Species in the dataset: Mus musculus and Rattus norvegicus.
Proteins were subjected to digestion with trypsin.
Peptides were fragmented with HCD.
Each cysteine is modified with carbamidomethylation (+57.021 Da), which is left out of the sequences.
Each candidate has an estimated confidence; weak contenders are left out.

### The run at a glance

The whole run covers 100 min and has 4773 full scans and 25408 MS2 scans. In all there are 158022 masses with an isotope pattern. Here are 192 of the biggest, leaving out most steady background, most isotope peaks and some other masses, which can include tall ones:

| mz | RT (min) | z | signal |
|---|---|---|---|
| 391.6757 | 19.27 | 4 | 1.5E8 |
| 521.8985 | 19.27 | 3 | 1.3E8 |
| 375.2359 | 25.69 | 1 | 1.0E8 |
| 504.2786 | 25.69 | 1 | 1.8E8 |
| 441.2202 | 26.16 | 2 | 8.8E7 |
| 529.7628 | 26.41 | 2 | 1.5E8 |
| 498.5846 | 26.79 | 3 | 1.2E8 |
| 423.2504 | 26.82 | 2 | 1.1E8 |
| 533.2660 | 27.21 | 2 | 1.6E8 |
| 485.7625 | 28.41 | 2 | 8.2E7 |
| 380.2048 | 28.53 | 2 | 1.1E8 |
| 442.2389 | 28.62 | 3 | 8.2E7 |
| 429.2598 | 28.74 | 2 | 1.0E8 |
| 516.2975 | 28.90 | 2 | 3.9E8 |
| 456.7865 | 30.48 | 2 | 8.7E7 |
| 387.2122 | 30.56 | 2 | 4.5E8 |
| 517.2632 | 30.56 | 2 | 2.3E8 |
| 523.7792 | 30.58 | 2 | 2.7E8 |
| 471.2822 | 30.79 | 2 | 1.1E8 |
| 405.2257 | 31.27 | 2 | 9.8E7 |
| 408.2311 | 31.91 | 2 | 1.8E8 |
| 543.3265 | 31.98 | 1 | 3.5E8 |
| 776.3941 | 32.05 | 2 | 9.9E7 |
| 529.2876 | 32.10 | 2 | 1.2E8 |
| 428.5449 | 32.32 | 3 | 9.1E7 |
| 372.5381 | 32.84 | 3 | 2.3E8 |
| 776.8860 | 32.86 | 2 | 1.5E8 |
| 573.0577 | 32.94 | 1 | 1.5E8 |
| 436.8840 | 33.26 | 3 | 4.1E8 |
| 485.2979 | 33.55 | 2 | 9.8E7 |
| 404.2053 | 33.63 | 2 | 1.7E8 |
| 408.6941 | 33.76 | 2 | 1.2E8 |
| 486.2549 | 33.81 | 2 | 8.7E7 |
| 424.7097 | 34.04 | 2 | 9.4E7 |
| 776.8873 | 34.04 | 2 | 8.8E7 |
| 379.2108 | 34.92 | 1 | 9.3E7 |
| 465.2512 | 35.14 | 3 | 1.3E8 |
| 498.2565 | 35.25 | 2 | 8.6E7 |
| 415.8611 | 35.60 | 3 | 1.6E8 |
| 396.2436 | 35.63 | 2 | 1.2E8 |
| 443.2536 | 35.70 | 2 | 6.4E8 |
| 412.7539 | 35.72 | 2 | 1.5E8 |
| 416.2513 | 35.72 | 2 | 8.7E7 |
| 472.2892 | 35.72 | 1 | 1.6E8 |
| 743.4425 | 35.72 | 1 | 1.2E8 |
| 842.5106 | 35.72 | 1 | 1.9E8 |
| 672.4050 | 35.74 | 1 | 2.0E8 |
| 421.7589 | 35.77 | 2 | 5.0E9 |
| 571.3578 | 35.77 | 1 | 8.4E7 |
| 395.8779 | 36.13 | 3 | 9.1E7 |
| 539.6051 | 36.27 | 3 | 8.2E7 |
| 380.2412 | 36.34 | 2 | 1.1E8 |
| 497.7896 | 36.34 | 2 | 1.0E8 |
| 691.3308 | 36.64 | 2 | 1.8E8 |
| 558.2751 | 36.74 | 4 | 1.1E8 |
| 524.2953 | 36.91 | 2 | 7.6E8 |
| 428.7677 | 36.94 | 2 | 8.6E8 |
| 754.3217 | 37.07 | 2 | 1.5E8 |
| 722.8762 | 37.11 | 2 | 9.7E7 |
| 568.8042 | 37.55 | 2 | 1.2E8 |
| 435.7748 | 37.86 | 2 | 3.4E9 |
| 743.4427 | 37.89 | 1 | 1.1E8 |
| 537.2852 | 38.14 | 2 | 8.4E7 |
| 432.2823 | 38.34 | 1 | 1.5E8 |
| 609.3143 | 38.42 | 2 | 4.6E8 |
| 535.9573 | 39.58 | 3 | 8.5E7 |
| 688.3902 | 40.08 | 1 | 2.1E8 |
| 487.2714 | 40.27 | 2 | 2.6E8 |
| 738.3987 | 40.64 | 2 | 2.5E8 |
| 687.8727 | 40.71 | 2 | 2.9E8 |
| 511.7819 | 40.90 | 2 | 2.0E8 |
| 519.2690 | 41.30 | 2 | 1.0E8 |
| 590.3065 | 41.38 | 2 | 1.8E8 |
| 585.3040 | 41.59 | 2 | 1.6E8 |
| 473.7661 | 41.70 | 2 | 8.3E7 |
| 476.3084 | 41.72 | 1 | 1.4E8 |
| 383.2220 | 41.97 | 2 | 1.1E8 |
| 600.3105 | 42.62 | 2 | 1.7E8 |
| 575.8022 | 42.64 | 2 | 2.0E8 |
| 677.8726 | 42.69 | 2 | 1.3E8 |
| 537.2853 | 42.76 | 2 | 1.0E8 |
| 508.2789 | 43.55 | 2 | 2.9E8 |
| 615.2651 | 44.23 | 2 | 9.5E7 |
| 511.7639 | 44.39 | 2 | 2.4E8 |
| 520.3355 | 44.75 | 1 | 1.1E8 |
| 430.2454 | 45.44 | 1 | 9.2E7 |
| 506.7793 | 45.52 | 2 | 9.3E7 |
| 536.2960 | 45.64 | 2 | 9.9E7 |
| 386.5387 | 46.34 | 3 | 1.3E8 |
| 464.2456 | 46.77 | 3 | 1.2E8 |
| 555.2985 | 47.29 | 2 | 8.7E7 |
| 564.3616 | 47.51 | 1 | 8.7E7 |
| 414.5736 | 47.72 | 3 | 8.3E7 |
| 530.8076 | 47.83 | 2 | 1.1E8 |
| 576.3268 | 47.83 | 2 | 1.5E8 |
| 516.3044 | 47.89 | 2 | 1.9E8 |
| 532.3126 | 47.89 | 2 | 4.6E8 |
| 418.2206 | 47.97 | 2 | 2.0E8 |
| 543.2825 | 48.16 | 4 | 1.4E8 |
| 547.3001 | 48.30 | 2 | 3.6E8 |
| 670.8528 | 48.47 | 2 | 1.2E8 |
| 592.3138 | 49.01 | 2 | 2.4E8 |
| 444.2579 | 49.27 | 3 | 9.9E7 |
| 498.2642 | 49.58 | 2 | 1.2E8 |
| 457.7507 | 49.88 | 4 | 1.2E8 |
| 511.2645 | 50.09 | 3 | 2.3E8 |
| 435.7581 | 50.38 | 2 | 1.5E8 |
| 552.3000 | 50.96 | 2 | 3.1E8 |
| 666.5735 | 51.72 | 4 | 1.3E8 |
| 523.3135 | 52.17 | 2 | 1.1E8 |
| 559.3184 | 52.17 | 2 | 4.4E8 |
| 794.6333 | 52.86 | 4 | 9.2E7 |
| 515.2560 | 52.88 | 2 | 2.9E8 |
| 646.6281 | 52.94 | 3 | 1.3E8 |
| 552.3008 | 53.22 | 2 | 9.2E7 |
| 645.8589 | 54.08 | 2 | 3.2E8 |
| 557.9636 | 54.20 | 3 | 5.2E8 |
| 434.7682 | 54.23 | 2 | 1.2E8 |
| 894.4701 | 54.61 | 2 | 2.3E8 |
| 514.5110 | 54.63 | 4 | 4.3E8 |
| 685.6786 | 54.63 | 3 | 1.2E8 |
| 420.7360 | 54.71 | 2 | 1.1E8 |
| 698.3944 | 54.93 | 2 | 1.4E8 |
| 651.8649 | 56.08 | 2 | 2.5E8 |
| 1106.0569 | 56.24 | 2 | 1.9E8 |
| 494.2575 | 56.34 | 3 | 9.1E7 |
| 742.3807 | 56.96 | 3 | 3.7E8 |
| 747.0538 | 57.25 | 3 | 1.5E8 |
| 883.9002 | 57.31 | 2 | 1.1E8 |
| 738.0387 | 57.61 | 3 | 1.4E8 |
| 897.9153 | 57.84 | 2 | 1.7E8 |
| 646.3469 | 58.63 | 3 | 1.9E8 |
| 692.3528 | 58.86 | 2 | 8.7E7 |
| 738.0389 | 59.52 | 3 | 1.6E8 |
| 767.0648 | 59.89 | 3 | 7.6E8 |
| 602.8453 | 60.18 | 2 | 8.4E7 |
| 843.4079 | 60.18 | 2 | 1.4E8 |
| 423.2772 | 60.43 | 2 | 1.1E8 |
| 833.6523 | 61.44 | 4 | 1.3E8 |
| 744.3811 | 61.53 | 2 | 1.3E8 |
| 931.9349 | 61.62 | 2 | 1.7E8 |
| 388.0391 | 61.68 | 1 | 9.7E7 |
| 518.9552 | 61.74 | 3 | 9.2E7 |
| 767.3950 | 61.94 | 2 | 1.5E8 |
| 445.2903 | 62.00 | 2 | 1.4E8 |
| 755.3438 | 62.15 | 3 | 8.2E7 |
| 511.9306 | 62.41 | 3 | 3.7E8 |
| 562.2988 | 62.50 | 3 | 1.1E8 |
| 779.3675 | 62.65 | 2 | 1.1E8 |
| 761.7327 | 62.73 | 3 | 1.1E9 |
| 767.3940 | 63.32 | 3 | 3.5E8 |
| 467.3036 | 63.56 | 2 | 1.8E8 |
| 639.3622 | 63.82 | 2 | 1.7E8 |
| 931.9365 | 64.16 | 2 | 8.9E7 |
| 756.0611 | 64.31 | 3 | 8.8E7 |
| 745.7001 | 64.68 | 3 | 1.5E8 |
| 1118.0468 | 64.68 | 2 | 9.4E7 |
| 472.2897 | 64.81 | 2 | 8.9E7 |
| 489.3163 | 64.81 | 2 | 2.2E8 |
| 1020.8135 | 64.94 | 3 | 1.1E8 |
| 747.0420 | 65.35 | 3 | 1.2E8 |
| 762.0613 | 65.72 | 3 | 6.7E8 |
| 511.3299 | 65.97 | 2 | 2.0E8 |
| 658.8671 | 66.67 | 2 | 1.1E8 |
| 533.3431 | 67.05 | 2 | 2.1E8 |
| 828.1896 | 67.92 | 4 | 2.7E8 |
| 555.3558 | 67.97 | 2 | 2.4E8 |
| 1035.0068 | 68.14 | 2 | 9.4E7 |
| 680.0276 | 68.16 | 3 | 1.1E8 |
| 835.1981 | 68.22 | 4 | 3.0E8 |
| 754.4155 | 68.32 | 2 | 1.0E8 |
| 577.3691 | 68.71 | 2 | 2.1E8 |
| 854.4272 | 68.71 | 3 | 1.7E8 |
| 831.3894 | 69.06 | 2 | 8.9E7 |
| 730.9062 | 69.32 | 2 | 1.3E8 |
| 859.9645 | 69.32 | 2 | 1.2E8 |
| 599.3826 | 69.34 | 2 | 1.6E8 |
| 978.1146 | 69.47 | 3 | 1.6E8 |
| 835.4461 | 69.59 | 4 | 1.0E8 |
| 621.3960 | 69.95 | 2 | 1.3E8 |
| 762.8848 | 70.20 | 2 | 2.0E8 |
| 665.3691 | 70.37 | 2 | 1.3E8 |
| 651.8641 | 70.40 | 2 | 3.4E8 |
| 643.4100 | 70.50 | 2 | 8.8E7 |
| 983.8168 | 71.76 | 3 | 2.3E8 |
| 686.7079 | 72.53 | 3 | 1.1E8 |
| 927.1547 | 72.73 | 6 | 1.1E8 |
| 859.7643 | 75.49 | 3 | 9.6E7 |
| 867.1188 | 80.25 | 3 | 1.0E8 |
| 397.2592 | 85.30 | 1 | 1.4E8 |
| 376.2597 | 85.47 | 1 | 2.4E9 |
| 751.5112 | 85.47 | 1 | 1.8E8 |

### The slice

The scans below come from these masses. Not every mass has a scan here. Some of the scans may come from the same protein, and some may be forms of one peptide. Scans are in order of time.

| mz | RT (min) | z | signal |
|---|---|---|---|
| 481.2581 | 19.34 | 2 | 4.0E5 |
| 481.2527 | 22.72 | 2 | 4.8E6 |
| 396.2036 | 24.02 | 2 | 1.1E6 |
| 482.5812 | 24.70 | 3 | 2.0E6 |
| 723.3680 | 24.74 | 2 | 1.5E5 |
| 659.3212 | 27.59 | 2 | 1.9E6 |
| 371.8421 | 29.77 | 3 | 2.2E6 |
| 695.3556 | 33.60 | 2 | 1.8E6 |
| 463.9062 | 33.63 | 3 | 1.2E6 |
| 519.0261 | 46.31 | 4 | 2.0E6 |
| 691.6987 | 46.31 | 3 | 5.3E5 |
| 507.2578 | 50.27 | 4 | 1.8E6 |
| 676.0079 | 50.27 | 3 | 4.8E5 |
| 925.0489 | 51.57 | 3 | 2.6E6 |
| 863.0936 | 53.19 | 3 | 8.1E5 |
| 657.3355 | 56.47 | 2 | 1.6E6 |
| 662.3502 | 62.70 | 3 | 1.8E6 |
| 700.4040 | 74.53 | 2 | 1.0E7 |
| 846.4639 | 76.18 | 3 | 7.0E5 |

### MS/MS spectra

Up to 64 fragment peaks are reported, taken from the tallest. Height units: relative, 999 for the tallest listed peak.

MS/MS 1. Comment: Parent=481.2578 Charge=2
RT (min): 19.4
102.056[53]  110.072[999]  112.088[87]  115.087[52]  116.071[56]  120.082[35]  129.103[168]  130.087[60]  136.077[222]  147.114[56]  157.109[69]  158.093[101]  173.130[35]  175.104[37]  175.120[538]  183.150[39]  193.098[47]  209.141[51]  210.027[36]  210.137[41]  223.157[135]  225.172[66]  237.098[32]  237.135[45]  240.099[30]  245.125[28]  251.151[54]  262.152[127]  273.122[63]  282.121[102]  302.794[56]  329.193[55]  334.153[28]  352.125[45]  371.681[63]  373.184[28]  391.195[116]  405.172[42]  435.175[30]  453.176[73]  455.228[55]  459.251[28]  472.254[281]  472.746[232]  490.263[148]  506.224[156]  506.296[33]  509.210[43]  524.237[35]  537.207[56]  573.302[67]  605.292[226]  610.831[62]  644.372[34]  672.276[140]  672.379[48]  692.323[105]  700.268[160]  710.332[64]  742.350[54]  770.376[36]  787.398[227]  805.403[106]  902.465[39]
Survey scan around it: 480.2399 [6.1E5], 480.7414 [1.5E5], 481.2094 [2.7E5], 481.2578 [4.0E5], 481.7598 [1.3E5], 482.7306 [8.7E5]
Annotation: immonium R-NH3 112.088 | y1-H2O 157.109 | y1-NH3 158.093 | y1 175.120 | y2-NH3 273.122 | b4-NH3 455.228 | b4 472.254 | parent-NH3^2+ 472.746 | y4 490.263 | b5 573.302 | y5 605.292 | y6 692.323 | b7-NH3 770.376 | b7 787.398 | y7 805.403
Assignment: RLSDTVDR
How sure: 99%

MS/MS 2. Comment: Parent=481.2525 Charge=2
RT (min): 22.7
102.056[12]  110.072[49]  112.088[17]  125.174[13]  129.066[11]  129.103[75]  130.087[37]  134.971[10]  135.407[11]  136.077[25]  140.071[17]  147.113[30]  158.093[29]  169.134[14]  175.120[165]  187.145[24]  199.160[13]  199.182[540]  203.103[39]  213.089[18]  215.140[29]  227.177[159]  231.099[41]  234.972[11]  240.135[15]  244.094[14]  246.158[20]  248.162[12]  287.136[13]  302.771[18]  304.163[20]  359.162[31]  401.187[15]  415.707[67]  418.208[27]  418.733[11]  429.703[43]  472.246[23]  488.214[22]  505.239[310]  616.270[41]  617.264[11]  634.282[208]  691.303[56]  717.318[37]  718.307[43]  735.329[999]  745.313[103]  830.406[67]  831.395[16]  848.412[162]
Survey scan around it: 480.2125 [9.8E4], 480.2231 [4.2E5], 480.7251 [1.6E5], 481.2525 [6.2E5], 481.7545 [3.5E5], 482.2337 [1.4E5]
Annotation: immonium E 102.056 | immonium R-NH3 112.088 | y1-NH3 158.093 | y1 175.120 | int. LT-CO 187.145 | a2 199.182 | int. TE-CO 203.103 | int. TE-H2O 213.089 | int. LT 215.140 | b2 227.177 | int. TE 231.099 | int. NE 244.094 | y2-NH3 287.136 | y2 304.163 | y6-H2O^2+ 359.162 | y7-H2O^2+ 415.707 | y3 418.208 | parent-H2O^2+ 472.246 | y4-NH3 488.214 | y4 505.239 | y5-H2O 616.270 | y5 634.282 | y6-H2O 717.318 | y6-NH3 718.307 | y6 735.329 | y7-H2O 830.406 | y7-NH3 831.395 | y7 848.412
Assignment: LLTESNER
How sure: 98%

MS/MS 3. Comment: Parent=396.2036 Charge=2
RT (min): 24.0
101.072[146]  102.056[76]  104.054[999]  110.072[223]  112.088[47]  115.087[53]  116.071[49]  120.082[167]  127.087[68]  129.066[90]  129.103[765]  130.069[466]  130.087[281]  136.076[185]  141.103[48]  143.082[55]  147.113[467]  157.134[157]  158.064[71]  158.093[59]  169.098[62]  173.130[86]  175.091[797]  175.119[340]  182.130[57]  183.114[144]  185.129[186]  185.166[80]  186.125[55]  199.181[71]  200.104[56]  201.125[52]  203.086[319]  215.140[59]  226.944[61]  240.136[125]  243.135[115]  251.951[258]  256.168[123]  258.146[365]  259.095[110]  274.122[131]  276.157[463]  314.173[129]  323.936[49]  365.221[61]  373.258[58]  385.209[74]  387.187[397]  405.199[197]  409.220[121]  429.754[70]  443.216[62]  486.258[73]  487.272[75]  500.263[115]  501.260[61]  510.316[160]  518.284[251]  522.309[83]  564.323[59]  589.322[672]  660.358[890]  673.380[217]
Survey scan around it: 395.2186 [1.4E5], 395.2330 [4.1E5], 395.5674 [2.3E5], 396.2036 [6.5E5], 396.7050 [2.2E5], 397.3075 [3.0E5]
Annotation: immonium E 102.056 | immonium M 104.054 | int. AA-CO 115.087 | y1-H2O 129.103 | y1-NH3 130.087 | int. AA 143.082 | y1 147.113 | int. AL-CO 157.134 | a2 175.091 | int. AL 185.129 | b2 203.086 | int. LE-CO 215.140 | int. LE 243.135 | int. AAL 256.168 | y2-H2O 258.146 | int. EE 259.095 | b3 274.122 | y2 276.157 | int. ALE 314.173 | int. AALE 385.209 | y3-H2O 387.187 | y3 405.199 | int. ALEE 443.216 | y4-NH3 501.260 | y4 518.284 | y5 589.322 | y6 660.358
Assignment: MAALEEK
How sure: 99%

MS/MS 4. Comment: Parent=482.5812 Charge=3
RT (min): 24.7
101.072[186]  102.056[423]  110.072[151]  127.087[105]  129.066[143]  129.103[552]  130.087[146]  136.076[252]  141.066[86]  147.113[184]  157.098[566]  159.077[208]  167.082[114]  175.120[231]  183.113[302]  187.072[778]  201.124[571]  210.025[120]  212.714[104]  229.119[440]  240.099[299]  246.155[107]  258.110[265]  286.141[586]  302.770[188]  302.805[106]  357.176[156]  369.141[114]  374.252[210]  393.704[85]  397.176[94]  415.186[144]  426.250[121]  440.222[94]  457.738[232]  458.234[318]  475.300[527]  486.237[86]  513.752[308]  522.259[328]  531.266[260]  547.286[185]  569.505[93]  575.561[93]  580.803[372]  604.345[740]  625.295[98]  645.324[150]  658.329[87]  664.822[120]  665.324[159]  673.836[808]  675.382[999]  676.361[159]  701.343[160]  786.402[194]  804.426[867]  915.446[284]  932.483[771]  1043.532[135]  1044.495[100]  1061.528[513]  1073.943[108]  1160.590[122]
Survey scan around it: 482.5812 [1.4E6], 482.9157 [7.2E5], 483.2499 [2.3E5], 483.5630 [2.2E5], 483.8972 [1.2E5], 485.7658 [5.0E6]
Annotation: immonium Q 101.072 | immonium E 102.056 | a2 129.103 | y1-NH3 130.087 | y1 147.113 | b2 157.098 | int. GE-CO 159.077 | int. GE 187.072 | int. EV-CO 201.124 | int. EV 229.119 | int. EQ-H2O 240.099 | int. EQ 258.110 | b3 286.141 | int. VEQ 357.176 | y3 374.252 | int. GEVE 415.186 | y8-H2O^2+ 457.738 | y8-NH3^2+ 458.234 | y4 475.300 | y9-H2O^2+ 522.259 | y9^2+ 531.266 | y10^2+ 580.803 | y5 604.345 | y11^2+ 645.324 | y12-NH3^2+ 665.324 | y12^2+ 673.836 | y6 675.382 | y7 804.426 | y8 932.483 | y9-NH3 1044.495 | y9 1061.528 | y10 1160.590
Assignment: VGEVEQEAETARK
How sure: 99%

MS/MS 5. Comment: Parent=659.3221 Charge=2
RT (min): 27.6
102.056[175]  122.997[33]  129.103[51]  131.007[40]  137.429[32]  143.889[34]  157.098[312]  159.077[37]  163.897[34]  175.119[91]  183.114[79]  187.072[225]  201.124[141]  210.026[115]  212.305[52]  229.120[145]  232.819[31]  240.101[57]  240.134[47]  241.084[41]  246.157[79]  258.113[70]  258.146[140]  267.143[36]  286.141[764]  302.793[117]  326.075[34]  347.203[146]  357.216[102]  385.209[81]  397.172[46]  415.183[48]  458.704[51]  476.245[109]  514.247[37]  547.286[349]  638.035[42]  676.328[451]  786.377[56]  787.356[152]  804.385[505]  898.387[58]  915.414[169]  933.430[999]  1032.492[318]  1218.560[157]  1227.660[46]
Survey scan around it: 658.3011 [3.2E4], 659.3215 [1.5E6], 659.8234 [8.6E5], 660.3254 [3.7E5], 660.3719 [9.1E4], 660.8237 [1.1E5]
Relative to scan 4, the neutral mass is about 128.09 Da lighter. The peaks in common include scan 4's b2 and b3. Moved by the same mass: that scan's y3 to 246.157 (y2 here), y4 to 347.203 (y3 here), y5 to 476.245 (y4 here), y6 to 547.286 (y5 here), y7 to 676.328 (y6 here).
Annotation: immonium E 102.056 | a2 129.103 | b2 157.098 | int. GE-CO 159.077 | y1 175.119 | int. GE 187.072 | int. EV-CO 201.124 | int. EV 229.120 | y2 246.157 | a3 258.146 | b3 286.141 | y3 347.203 | a4 357.216 | b4 385.209 | int. GEVE 415.183 | y8-NH3^2+ 458.704 | y4 476.245 | b5 514.247 | y5 547.286 | y6 676.328 | y7-H2O 786.377 | y7-NH3 787.356 | y7 804.385 | y8-H2O 915.414 | y8 933.430 | y9 1032.492 | y11 1218.560
Assignment: VGEVEQEAETAR
How sure: 99%

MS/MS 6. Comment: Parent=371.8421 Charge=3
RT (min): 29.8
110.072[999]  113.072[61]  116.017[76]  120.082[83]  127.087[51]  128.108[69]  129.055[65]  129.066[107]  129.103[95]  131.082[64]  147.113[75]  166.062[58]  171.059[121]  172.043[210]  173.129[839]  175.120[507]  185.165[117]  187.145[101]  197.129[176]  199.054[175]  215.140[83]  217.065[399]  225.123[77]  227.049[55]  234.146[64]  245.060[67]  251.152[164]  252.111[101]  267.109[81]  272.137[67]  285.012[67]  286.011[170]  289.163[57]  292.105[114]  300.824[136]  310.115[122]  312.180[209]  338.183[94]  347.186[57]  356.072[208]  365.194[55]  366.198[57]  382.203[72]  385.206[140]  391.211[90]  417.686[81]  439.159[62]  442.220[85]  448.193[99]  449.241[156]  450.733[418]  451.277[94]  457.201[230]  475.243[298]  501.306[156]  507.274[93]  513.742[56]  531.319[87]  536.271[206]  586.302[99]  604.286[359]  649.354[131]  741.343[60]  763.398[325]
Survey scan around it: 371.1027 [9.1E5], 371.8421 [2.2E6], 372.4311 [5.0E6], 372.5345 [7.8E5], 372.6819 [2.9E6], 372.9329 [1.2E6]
Annotation: immonium H 110.072 | a2 173.129 | y1 175.120 | y2-NH3 272.137 | y2 289.163 | int. GDH 310.115 | int. GDHE 439.159 | y7-H2O^2+ 448.193 | y7^2+ 457.201 | y3 475.243 | y8^2+ 513.742 | y4 604.286 | y5 741.343
Assignment: SLGDHEWNR
How sure: 99%

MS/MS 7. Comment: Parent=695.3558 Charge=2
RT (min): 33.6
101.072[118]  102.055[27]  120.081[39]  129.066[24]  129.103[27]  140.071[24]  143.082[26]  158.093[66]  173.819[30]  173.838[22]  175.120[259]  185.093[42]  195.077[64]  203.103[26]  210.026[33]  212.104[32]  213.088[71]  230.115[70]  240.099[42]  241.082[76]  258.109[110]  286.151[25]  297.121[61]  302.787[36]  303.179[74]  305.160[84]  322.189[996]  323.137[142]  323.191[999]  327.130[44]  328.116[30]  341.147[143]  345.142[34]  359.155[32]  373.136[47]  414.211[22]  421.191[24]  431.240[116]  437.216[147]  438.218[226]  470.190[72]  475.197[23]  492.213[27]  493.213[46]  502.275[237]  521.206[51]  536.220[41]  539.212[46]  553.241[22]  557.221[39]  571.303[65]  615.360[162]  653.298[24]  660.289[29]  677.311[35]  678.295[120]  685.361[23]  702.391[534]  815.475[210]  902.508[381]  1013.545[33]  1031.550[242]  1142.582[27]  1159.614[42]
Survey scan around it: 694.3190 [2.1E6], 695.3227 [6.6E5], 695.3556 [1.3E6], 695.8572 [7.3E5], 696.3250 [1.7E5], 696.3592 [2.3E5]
Annotation: immonium Q 101.072 | a1 102.055 | y1-NH3 158.093 | y1 175.120 | a2 203.103 | int. TQ-H2O 212.104 | b2-H2O 213.088 | int. TQ 230.115 | int. QE-H2O 240.099 | int. QE 258.109 | y2-NH3 286.151 | y2 303.179 | int. QES-H2O 327.130 | b3-H2O 341.147 | int. QES 345.142 | b3 359.155 | y3-NH3 414.211 | y3 431.240 | b4-H2O 470.190 | y4 502.275 | b5-H2O 557.221 | y10-H2O^2+ 571.303 | y5 615.360 | y6-NH3 685.361 | y6 702.391 | y7 815.475 | y8 902.508 | y9-H2O 1013.545 | y9 1031.550 | y10-NH3 1142.582 | y10 1159.614
Assignment: ETQESLSLAQQR
How sure: 99%

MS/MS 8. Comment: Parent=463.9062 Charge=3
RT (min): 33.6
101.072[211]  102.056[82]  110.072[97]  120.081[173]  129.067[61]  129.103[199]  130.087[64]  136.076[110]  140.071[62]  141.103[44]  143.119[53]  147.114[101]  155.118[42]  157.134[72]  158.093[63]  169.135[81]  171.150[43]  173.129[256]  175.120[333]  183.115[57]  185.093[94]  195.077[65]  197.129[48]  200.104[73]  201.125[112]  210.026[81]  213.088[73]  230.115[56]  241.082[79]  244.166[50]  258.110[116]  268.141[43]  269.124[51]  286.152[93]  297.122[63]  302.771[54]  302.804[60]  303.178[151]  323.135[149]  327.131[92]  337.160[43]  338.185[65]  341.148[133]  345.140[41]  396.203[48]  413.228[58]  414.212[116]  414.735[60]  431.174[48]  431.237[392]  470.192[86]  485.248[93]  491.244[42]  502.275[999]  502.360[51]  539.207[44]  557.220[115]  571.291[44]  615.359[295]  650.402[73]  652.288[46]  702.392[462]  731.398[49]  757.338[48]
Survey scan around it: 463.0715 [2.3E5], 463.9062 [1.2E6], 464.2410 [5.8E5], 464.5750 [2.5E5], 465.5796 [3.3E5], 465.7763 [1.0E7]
Same neutral mass as scan 7, in a different charge state and at about the same time. Recurring here: scan 7's y1, y2, y3, y4, y5 and y6.
Annotation: immonium Q 101.072 | a1 102.056 | y1-NH3 158.093 | int. SL-CO 173.129 | y1 175.120 | int. SL-H2O 183.115 | int. AQ 200.104 | int. SL 201.125 | b2-H2O 213.088 | int. TQ 230.115 | int. QE 258.110 | y2-NH3 286.152 | y2 303.178 | int. QES-H2O 327.131 | b3-H2O 341.148 | int. QES 345.140 | y3-H2O 413.228 | y3-NH3 414.212 | y3 431.237 | b4-H2O 470.192 | y4-NH3 485.248 | y4 502.275 | b5-H2O 557.220 | y5 615.359 | y6 702.392 | b7-H2O 757.338
Assignment: ETQESLSLAQQR
How sure: 99%

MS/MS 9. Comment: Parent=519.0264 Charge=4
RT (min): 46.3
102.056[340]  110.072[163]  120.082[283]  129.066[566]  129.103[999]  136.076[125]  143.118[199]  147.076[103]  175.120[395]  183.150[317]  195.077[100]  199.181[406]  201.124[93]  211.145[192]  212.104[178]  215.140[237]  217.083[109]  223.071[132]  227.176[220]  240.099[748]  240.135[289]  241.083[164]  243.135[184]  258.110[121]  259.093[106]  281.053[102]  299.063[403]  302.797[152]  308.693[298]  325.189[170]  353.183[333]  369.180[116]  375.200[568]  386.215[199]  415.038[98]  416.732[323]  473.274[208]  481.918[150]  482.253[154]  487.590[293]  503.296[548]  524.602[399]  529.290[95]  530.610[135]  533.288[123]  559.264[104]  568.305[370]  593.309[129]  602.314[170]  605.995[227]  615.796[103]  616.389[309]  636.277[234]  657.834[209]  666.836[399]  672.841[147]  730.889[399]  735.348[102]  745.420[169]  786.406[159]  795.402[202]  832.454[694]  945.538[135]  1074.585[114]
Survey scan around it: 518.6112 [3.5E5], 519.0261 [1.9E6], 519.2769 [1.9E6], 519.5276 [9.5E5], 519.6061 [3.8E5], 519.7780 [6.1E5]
Annotation: a1 102.056 | y1 175.120 | int. LL-CO 199.181 | int. IS 201.124 | int. LE-CO 215.140 | int. SE 217.083 | int. LL 227.176 | b2-H2O 240.099 | b2-NH3 241.083 | int. LE 243.135 | b2 258.110 | int. EE 259.093 | y5^2+ 308.693 | b3-H2O 353.183 | y3 375.200 | y7^2+ 416.732 | y8^2+ 473.274 | y12^3+ 487.590 | y4 503.296 | y9-NH3^2+ 529.290 | y13^3+ 530.610 | y14^3+ 568.305 | y10-H2O^2+ 593.309 | y10^2+ 602.314 | y15^3+ 605.995 | y5 616.389 | y11-H2O^2+ 657.834 | y11^2+ 666.836 | y12^2+ 730.889 | y6 745.420 | y13-H2O^2+ 786.406 | y13^2+ 795.402 | y7 832.454 | y8 945.538 | y9 1074.585
Assignment: EQLLEKEEEISELKAER
How sure: 99%

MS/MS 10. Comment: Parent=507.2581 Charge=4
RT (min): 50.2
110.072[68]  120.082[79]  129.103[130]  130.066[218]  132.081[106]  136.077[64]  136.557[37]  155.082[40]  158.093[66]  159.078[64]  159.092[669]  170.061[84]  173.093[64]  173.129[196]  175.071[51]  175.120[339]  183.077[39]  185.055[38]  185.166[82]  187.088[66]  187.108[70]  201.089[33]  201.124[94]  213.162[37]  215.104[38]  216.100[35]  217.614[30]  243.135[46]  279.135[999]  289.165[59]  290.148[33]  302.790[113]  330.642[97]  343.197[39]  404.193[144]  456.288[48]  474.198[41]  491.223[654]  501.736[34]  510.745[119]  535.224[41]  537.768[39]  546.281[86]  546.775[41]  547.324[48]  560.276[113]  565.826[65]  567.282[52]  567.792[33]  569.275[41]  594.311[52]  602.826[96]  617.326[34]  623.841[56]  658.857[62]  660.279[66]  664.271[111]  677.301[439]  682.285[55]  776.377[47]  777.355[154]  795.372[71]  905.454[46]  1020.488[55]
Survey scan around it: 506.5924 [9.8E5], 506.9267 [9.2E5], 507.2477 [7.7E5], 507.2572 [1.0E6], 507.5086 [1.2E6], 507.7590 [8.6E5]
Annotation: immonium H 110.072 | y1-NH3 158.093 | int. AS 159.078 | immonium W 159.092 | a2 173.093 | y1 175.120 | b2-H2O 183.077 | int. VL-CO 185.166 | int. DV-CO 187.108 | b2 201.089 | int. VL 213.162 | int. DV 215.104 | int. SQ 216.100 | int. EI 243.135 | y2 290.148 | y5-NH3^2+ 330.642 | y3 404.193 | int. IKDV 456.288 | y4-NH3 474.198 | y4 491.223 | b9-H2O^2+ 510.745 | b5-H2O 535.224 | b10-H2O^2+ 560.276 | y5-NH3 660.279 | b6-H2O 664.271 | y5 677.301 | b6 682.285 | y6 776.377 | b7-H2O 777.355 | b7 795.372 | b8-H2O 905.454 | b9-H2O 1020.488
Assignment: EASQHEIKDVLVWSNDR
How sure: 99%

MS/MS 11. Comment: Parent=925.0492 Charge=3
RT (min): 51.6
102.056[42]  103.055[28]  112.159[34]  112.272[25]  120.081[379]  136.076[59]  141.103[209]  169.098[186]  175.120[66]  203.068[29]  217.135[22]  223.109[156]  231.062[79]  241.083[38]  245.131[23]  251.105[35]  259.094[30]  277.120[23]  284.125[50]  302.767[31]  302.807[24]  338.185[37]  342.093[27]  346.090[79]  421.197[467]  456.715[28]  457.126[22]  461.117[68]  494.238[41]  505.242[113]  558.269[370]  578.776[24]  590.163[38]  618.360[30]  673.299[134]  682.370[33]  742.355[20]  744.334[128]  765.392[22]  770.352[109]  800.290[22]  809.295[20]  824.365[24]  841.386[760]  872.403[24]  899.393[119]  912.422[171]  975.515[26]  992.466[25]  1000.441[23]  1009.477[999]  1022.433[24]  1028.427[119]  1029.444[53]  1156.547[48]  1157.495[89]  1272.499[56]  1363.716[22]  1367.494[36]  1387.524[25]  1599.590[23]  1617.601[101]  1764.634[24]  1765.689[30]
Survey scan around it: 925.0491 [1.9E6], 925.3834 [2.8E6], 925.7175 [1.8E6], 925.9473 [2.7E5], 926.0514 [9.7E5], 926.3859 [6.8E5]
Annotation: immonium E 102.056 | immonium F 120.081 | immonium Y 136.076 | int. PA-CO 141.103 | int. PA 169.098 | y1 175.120 | int. DD-CO 203.068 | int. FP-CO 217.135 | a2 223.109 | int. DD 231.062 | int. EE-H2O 241.083 | int. FP 245.131 | b2 251.105 | int. EE 259.094 | int. FE 277.120 | int. PAD 284.125 | y2 338.185 | int. DDD 346.090 | y7^2+ 421.197 | y8^2+ 456.715 | int. DDDD 461.117 | b4 494.238 | y9^2+ 505.242 | y4 558.269 | y10^2+ 578.776 | y5 673.299 | a6 742.355 | y6 744.334 | b6 770.352 | b13-H2O^2+ 800.290 | b13^2+ 809.295 | y7-NH3 824.365 | y7 841.386 | b7 899.393 | y8 912.422 | y9-NH3 992.466 | a8 1000.441 | y9 1009.477 | b8 1028.427 | y10 1156.547 | b9 1157.495 | b10 1272.499 | b11 1387.524 | b13-H2O 1599.590 | b13 1617.601 | b14 1764.634
Assignment: SYSRFEEEEDDDDFPAPADGYYR
How sure: 99%

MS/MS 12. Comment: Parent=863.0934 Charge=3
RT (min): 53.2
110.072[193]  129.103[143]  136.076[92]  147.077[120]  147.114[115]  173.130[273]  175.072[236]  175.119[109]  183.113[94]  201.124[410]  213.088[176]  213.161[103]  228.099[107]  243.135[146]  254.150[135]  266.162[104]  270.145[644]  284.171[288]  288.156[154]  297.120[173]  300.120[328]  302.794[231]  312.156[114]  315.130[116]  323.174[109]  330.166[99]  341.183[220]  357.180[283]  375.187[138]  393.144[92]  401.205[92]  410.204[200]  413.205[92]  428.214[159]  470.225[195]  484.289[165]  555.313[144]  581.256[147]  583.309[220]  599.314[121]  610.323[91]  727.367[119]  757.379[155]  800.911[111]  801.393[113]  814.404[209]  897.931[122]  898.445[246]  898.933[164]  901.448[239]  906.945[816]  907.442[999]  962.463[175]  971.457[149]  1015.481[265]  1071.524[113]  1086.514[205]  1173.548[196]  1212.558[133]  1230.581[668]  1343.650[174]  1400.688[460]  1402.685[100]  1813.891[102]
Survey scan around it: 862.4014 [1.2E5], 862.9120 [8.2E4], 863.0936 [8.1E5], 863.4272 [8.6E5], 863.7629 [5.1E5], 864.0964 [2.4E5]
Annotation: immonium H 110.072 | y1-H2O 129.103 | a2 147.077 | y1 147.114 | int. SL-CO 173.130 | b2 175.072 | int. SL-H2O 183.113 | int. SL 201.124 | int. PD 213.088 | int. LE 243.135 | y2-H2O 266.162 | b3-H2O 270.145 | y2 284.171 | b3 288.156 | int. PDS 300.120 | int. SLE-H2O 312.156 | int. SLE 330.166 | b4-H2O 357.180 | b4 375.187 | int. ASLE 401.205 | int. PDSL 413.205 | b5-H2O 428.214 | int. PDSLG 470.225 | y4 484.289 | int. PDSLGL 583.309 | y5 599.314 | y6 727.367 | y15^2+ 757.379 | y16^2+ 800.911 | y7 814.404 | y18-H2O^2+ 897.931 | y8 901.448 | y18^2+ 906.945 | y18^2+ isotope 907.442 | y19-H2O^2+ 962.463 | y19^2+ 971.457 | y9 1015.481 | y21^2+ 1071.524 | y10 1086.514 | y11 1173.548 | y12-H2O 1212.558 | y12 1230.581 | y13 1343.650 | y14 1400.688
Assignment: SSLSASLEPDSLGLGSANSSQDSLHK
How sure: 99%

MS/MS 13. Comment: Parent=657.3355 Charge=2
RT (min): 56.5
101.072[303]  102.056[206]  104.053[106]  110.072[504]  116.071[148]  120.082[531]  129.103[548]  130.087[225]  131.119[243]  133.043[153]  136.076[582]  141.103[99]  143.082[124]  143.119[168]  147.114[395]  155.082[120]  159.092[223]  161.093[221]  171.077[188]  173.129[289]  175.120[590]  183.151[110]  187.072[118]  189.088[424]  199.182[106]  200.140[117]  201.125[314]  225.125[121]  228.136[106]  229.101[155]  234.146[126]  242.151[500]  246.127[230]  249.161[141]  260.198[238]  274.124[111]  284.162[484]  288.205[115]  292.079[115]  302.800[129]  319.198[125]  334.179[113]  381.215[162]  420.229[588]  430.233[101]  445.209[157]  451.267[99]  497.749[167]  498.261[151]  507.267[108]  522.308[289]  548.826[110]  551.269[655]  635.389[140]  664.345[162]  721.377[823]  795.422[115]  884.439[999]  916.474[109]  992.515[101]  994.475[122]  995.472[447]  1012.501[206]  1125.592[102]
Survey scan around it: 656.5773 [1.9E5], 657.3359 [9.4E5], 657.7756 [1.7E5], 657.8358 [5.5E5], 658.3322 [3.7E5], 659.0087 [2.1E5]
Annotation: immonium Q 101.072 | immonium M 104.053 | y1-H2O 129.103 | y1-NH3 130.087 | immonium C(cam) 133.043 | immonium Y 136.076 | y1 147.114 | a2 161.093 | b2-H2O 171.077 | int. SL-CO 173.129 | b2 189.088 | int. SL 201.125 | int. LQ 242.151 | int. CL-CO 246.127 | y2 260.198 | int. CL 274.124 | b3-H2O 284.162 | int. MC 292.079 | int. YGI 334.179 | y3 420.229 | b4 430.233 | y4 551.269 | y6 721.377 | y7 884.439 | y8-NH3 995.472 | y8 1012.501 | y9 1125.592
Assignment: TSLQYGIMCLK
How sure: 99%

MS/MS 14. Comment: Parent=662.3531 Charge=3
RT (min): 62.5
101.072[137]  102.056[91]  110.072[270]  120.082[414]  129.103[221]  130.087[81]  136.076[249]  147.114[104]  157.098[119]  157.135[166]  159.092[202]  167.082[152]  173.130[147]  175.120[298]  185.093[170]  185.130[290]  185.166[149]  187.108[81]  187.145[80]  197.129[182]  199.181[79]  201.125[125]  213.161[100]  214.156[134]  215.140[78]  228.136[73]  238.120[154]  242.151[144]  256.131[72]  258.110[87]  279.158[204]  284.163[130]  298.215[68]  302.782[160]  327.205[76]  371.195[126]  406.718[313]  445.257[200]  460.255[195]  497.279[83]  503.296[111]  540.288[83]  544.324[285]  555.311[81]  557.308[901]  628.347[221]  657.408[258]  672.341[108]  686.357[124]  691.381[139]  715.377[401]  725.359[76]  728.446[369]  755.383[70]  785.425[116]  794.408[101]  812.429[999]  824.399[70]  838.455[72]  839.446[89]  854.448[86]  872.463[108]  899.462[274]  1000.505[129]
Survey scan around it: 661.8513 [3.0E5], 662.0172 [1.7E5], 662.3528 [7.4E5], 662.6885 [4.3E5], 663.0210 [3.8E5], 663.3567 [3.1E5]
Annotation: immonium Q 101.072 | immonium E 102.056 | int. SP-CO 157.098 | a2 157.135 | int. SP-H2O 167.082 | int. SL-CO 173.130 | y1 175.120 | int. SP 185.093 | b2 185.130 | int. VS 187.108 | int. LT-CO 187.145 | int. LT-H2O 197.129 | int. SL 201.125 | int. IQ-CO 214.156 | int. LT 215.140 | int. PSA-H2O 238.120 | int. IQ 242.151 | int. PSA 256.131 | int. QE 258.110 | y5^2+ 279.158 | b3 298.215 | int. IQE 371.195 | y8^2+ 406.718 | y4 460.255 | y5-NH3 540.288 | b5 555.311 | y5 557.308 | y6 628.347 | b6 686.357 | y7 715.377 | b7 785.425 | y8-H2O 794.408 | y8 812.429 | b8-H2O 854.448 | b8 872.463 | y9 899.462 | y10 1000.505
Assignment: LAIQEMVSLTSPSAPPTSR
How sure: 99%

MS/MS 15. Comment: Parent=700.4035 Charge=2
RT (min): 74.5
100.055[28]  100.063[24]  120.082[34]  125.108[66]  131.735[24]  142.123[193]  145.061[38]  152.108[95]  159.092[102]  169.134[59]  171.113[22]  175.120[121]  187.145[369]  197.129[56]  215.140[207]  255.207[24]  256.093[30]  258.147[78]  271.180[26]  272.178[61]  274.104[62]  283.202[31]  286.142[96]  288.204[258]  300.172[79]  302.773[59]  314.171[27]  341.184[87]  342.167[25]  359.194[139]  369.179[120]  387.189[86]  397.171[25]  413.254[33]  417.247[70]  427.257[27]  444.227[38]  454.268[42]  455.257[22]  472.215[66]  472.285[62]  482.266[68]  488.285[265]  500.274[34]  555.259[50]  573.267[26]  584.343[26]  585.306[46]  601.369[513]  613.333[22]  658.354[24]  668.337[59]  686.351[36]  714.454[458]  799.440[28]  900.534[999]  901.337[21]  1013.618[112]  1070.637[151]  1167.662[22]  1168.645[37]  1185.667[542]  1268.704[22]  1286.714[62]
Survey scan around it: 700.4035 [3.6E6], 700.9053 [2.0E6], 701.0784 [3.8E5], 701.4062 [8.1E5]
Annotation: none made
Assignment: unassigned

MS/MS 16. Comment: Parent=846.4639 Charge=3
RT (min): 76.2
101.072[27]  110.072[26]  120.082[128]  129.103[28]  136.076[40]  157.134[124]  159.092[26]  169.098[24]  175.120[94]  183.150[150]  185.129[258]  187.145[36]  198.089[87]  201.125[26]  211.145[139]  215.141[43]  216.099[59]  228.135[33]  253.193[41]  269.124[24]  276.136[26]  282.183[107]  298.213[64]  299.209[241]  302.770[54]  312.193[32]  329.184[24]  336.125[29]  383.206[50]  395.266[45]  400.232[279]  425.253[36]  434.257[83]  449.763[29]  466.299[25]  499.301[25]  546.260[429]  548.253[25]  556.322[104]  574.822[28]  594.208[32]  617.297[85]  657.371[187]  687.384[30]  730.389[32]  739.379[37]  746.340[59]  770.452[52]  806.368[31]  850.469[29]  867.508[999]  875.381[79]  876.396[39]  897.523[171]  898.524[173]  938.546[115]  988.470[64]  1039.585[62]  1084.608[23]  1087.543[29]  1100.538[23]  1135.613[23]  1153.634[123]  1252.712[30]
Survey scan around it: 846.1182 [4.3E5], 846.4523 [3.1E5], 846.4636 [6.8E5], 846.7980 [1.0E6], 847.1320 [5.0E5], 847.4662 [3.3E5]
Annotation: none made
Assignment: no peptide assigned

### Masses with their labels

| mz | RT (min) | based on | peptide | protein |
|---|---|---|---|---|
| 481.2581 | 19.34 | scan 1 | RLSDTVDR | Ppfia2 (or a close relative) |
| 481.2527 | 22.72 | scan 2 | LLTESNER | Ppfia2 (or a close relative) |
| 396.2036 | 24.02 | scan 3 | MAALEEK | Ppfia2 (or a close relative) |
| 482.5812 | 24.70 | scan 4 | VGEVEQEAETARK | Ppfia2 |
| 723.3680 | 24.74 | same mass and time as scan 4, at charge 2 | VGEVEQEAETARK | Ppfia2 |
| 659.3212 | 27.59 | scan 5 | VGEVEQEAETAR | Ppfia2 |
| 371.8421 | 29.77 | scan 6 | SLGDHEWNR | Ppfia2 |
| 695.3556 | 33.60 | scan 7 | ETQESLSLAQQR | Ppfia2 |
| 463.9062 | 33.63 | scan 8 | ETQESLSLAQQR | Ppfia2 |
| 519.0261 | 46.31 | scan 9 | EQLLEKEEEISELKAER | Ppfia2 |
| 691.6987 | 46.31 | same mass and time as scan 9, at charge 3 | EQLLEKEEEISELKAER | Ppfia2 |
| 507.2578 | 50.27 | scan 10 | EASQHEIKDVLVWSNDR | Ppfia2 |
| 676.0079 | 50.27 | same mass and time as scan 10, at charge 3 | EASQHEIKDVLVWSNDR | Ppfia2 |
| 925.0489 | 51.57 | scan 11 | SYSRFEEEEDDDDFPAPADGYYR | Sv2a |
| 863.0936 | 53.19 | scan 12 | SSLSASLEPDSLGLGSANSSQDSLHK | Ppfia2 |
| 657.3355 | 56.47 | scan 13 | TSLQYGIMCLK | Ppfia2 (or a close relative) |
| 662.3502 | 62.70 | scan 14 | LAIQEMVSLTSPSAPPTSR | Ppfia2 (or a close relative) |
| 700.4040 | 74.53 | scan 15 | unknown | - |
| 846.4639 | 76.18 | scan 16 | unknown | - |

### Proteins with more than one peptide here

- Scans 1, 2, 3, 4, 5, 6, 7, 8, 9, 10, 12, 13 and 14: 12 peptides of Liprin-alpha-2 (Ppfia2, Q8BSS9, Mus musculus). These scans cover residues 51-62, 115-131, 298-310, 464-479, 488-494, 594-602, 798-823, 956-974, 1072-1082 and 1096-1112 of its 1257 residues. 5 of the peptides could also come from a close relative.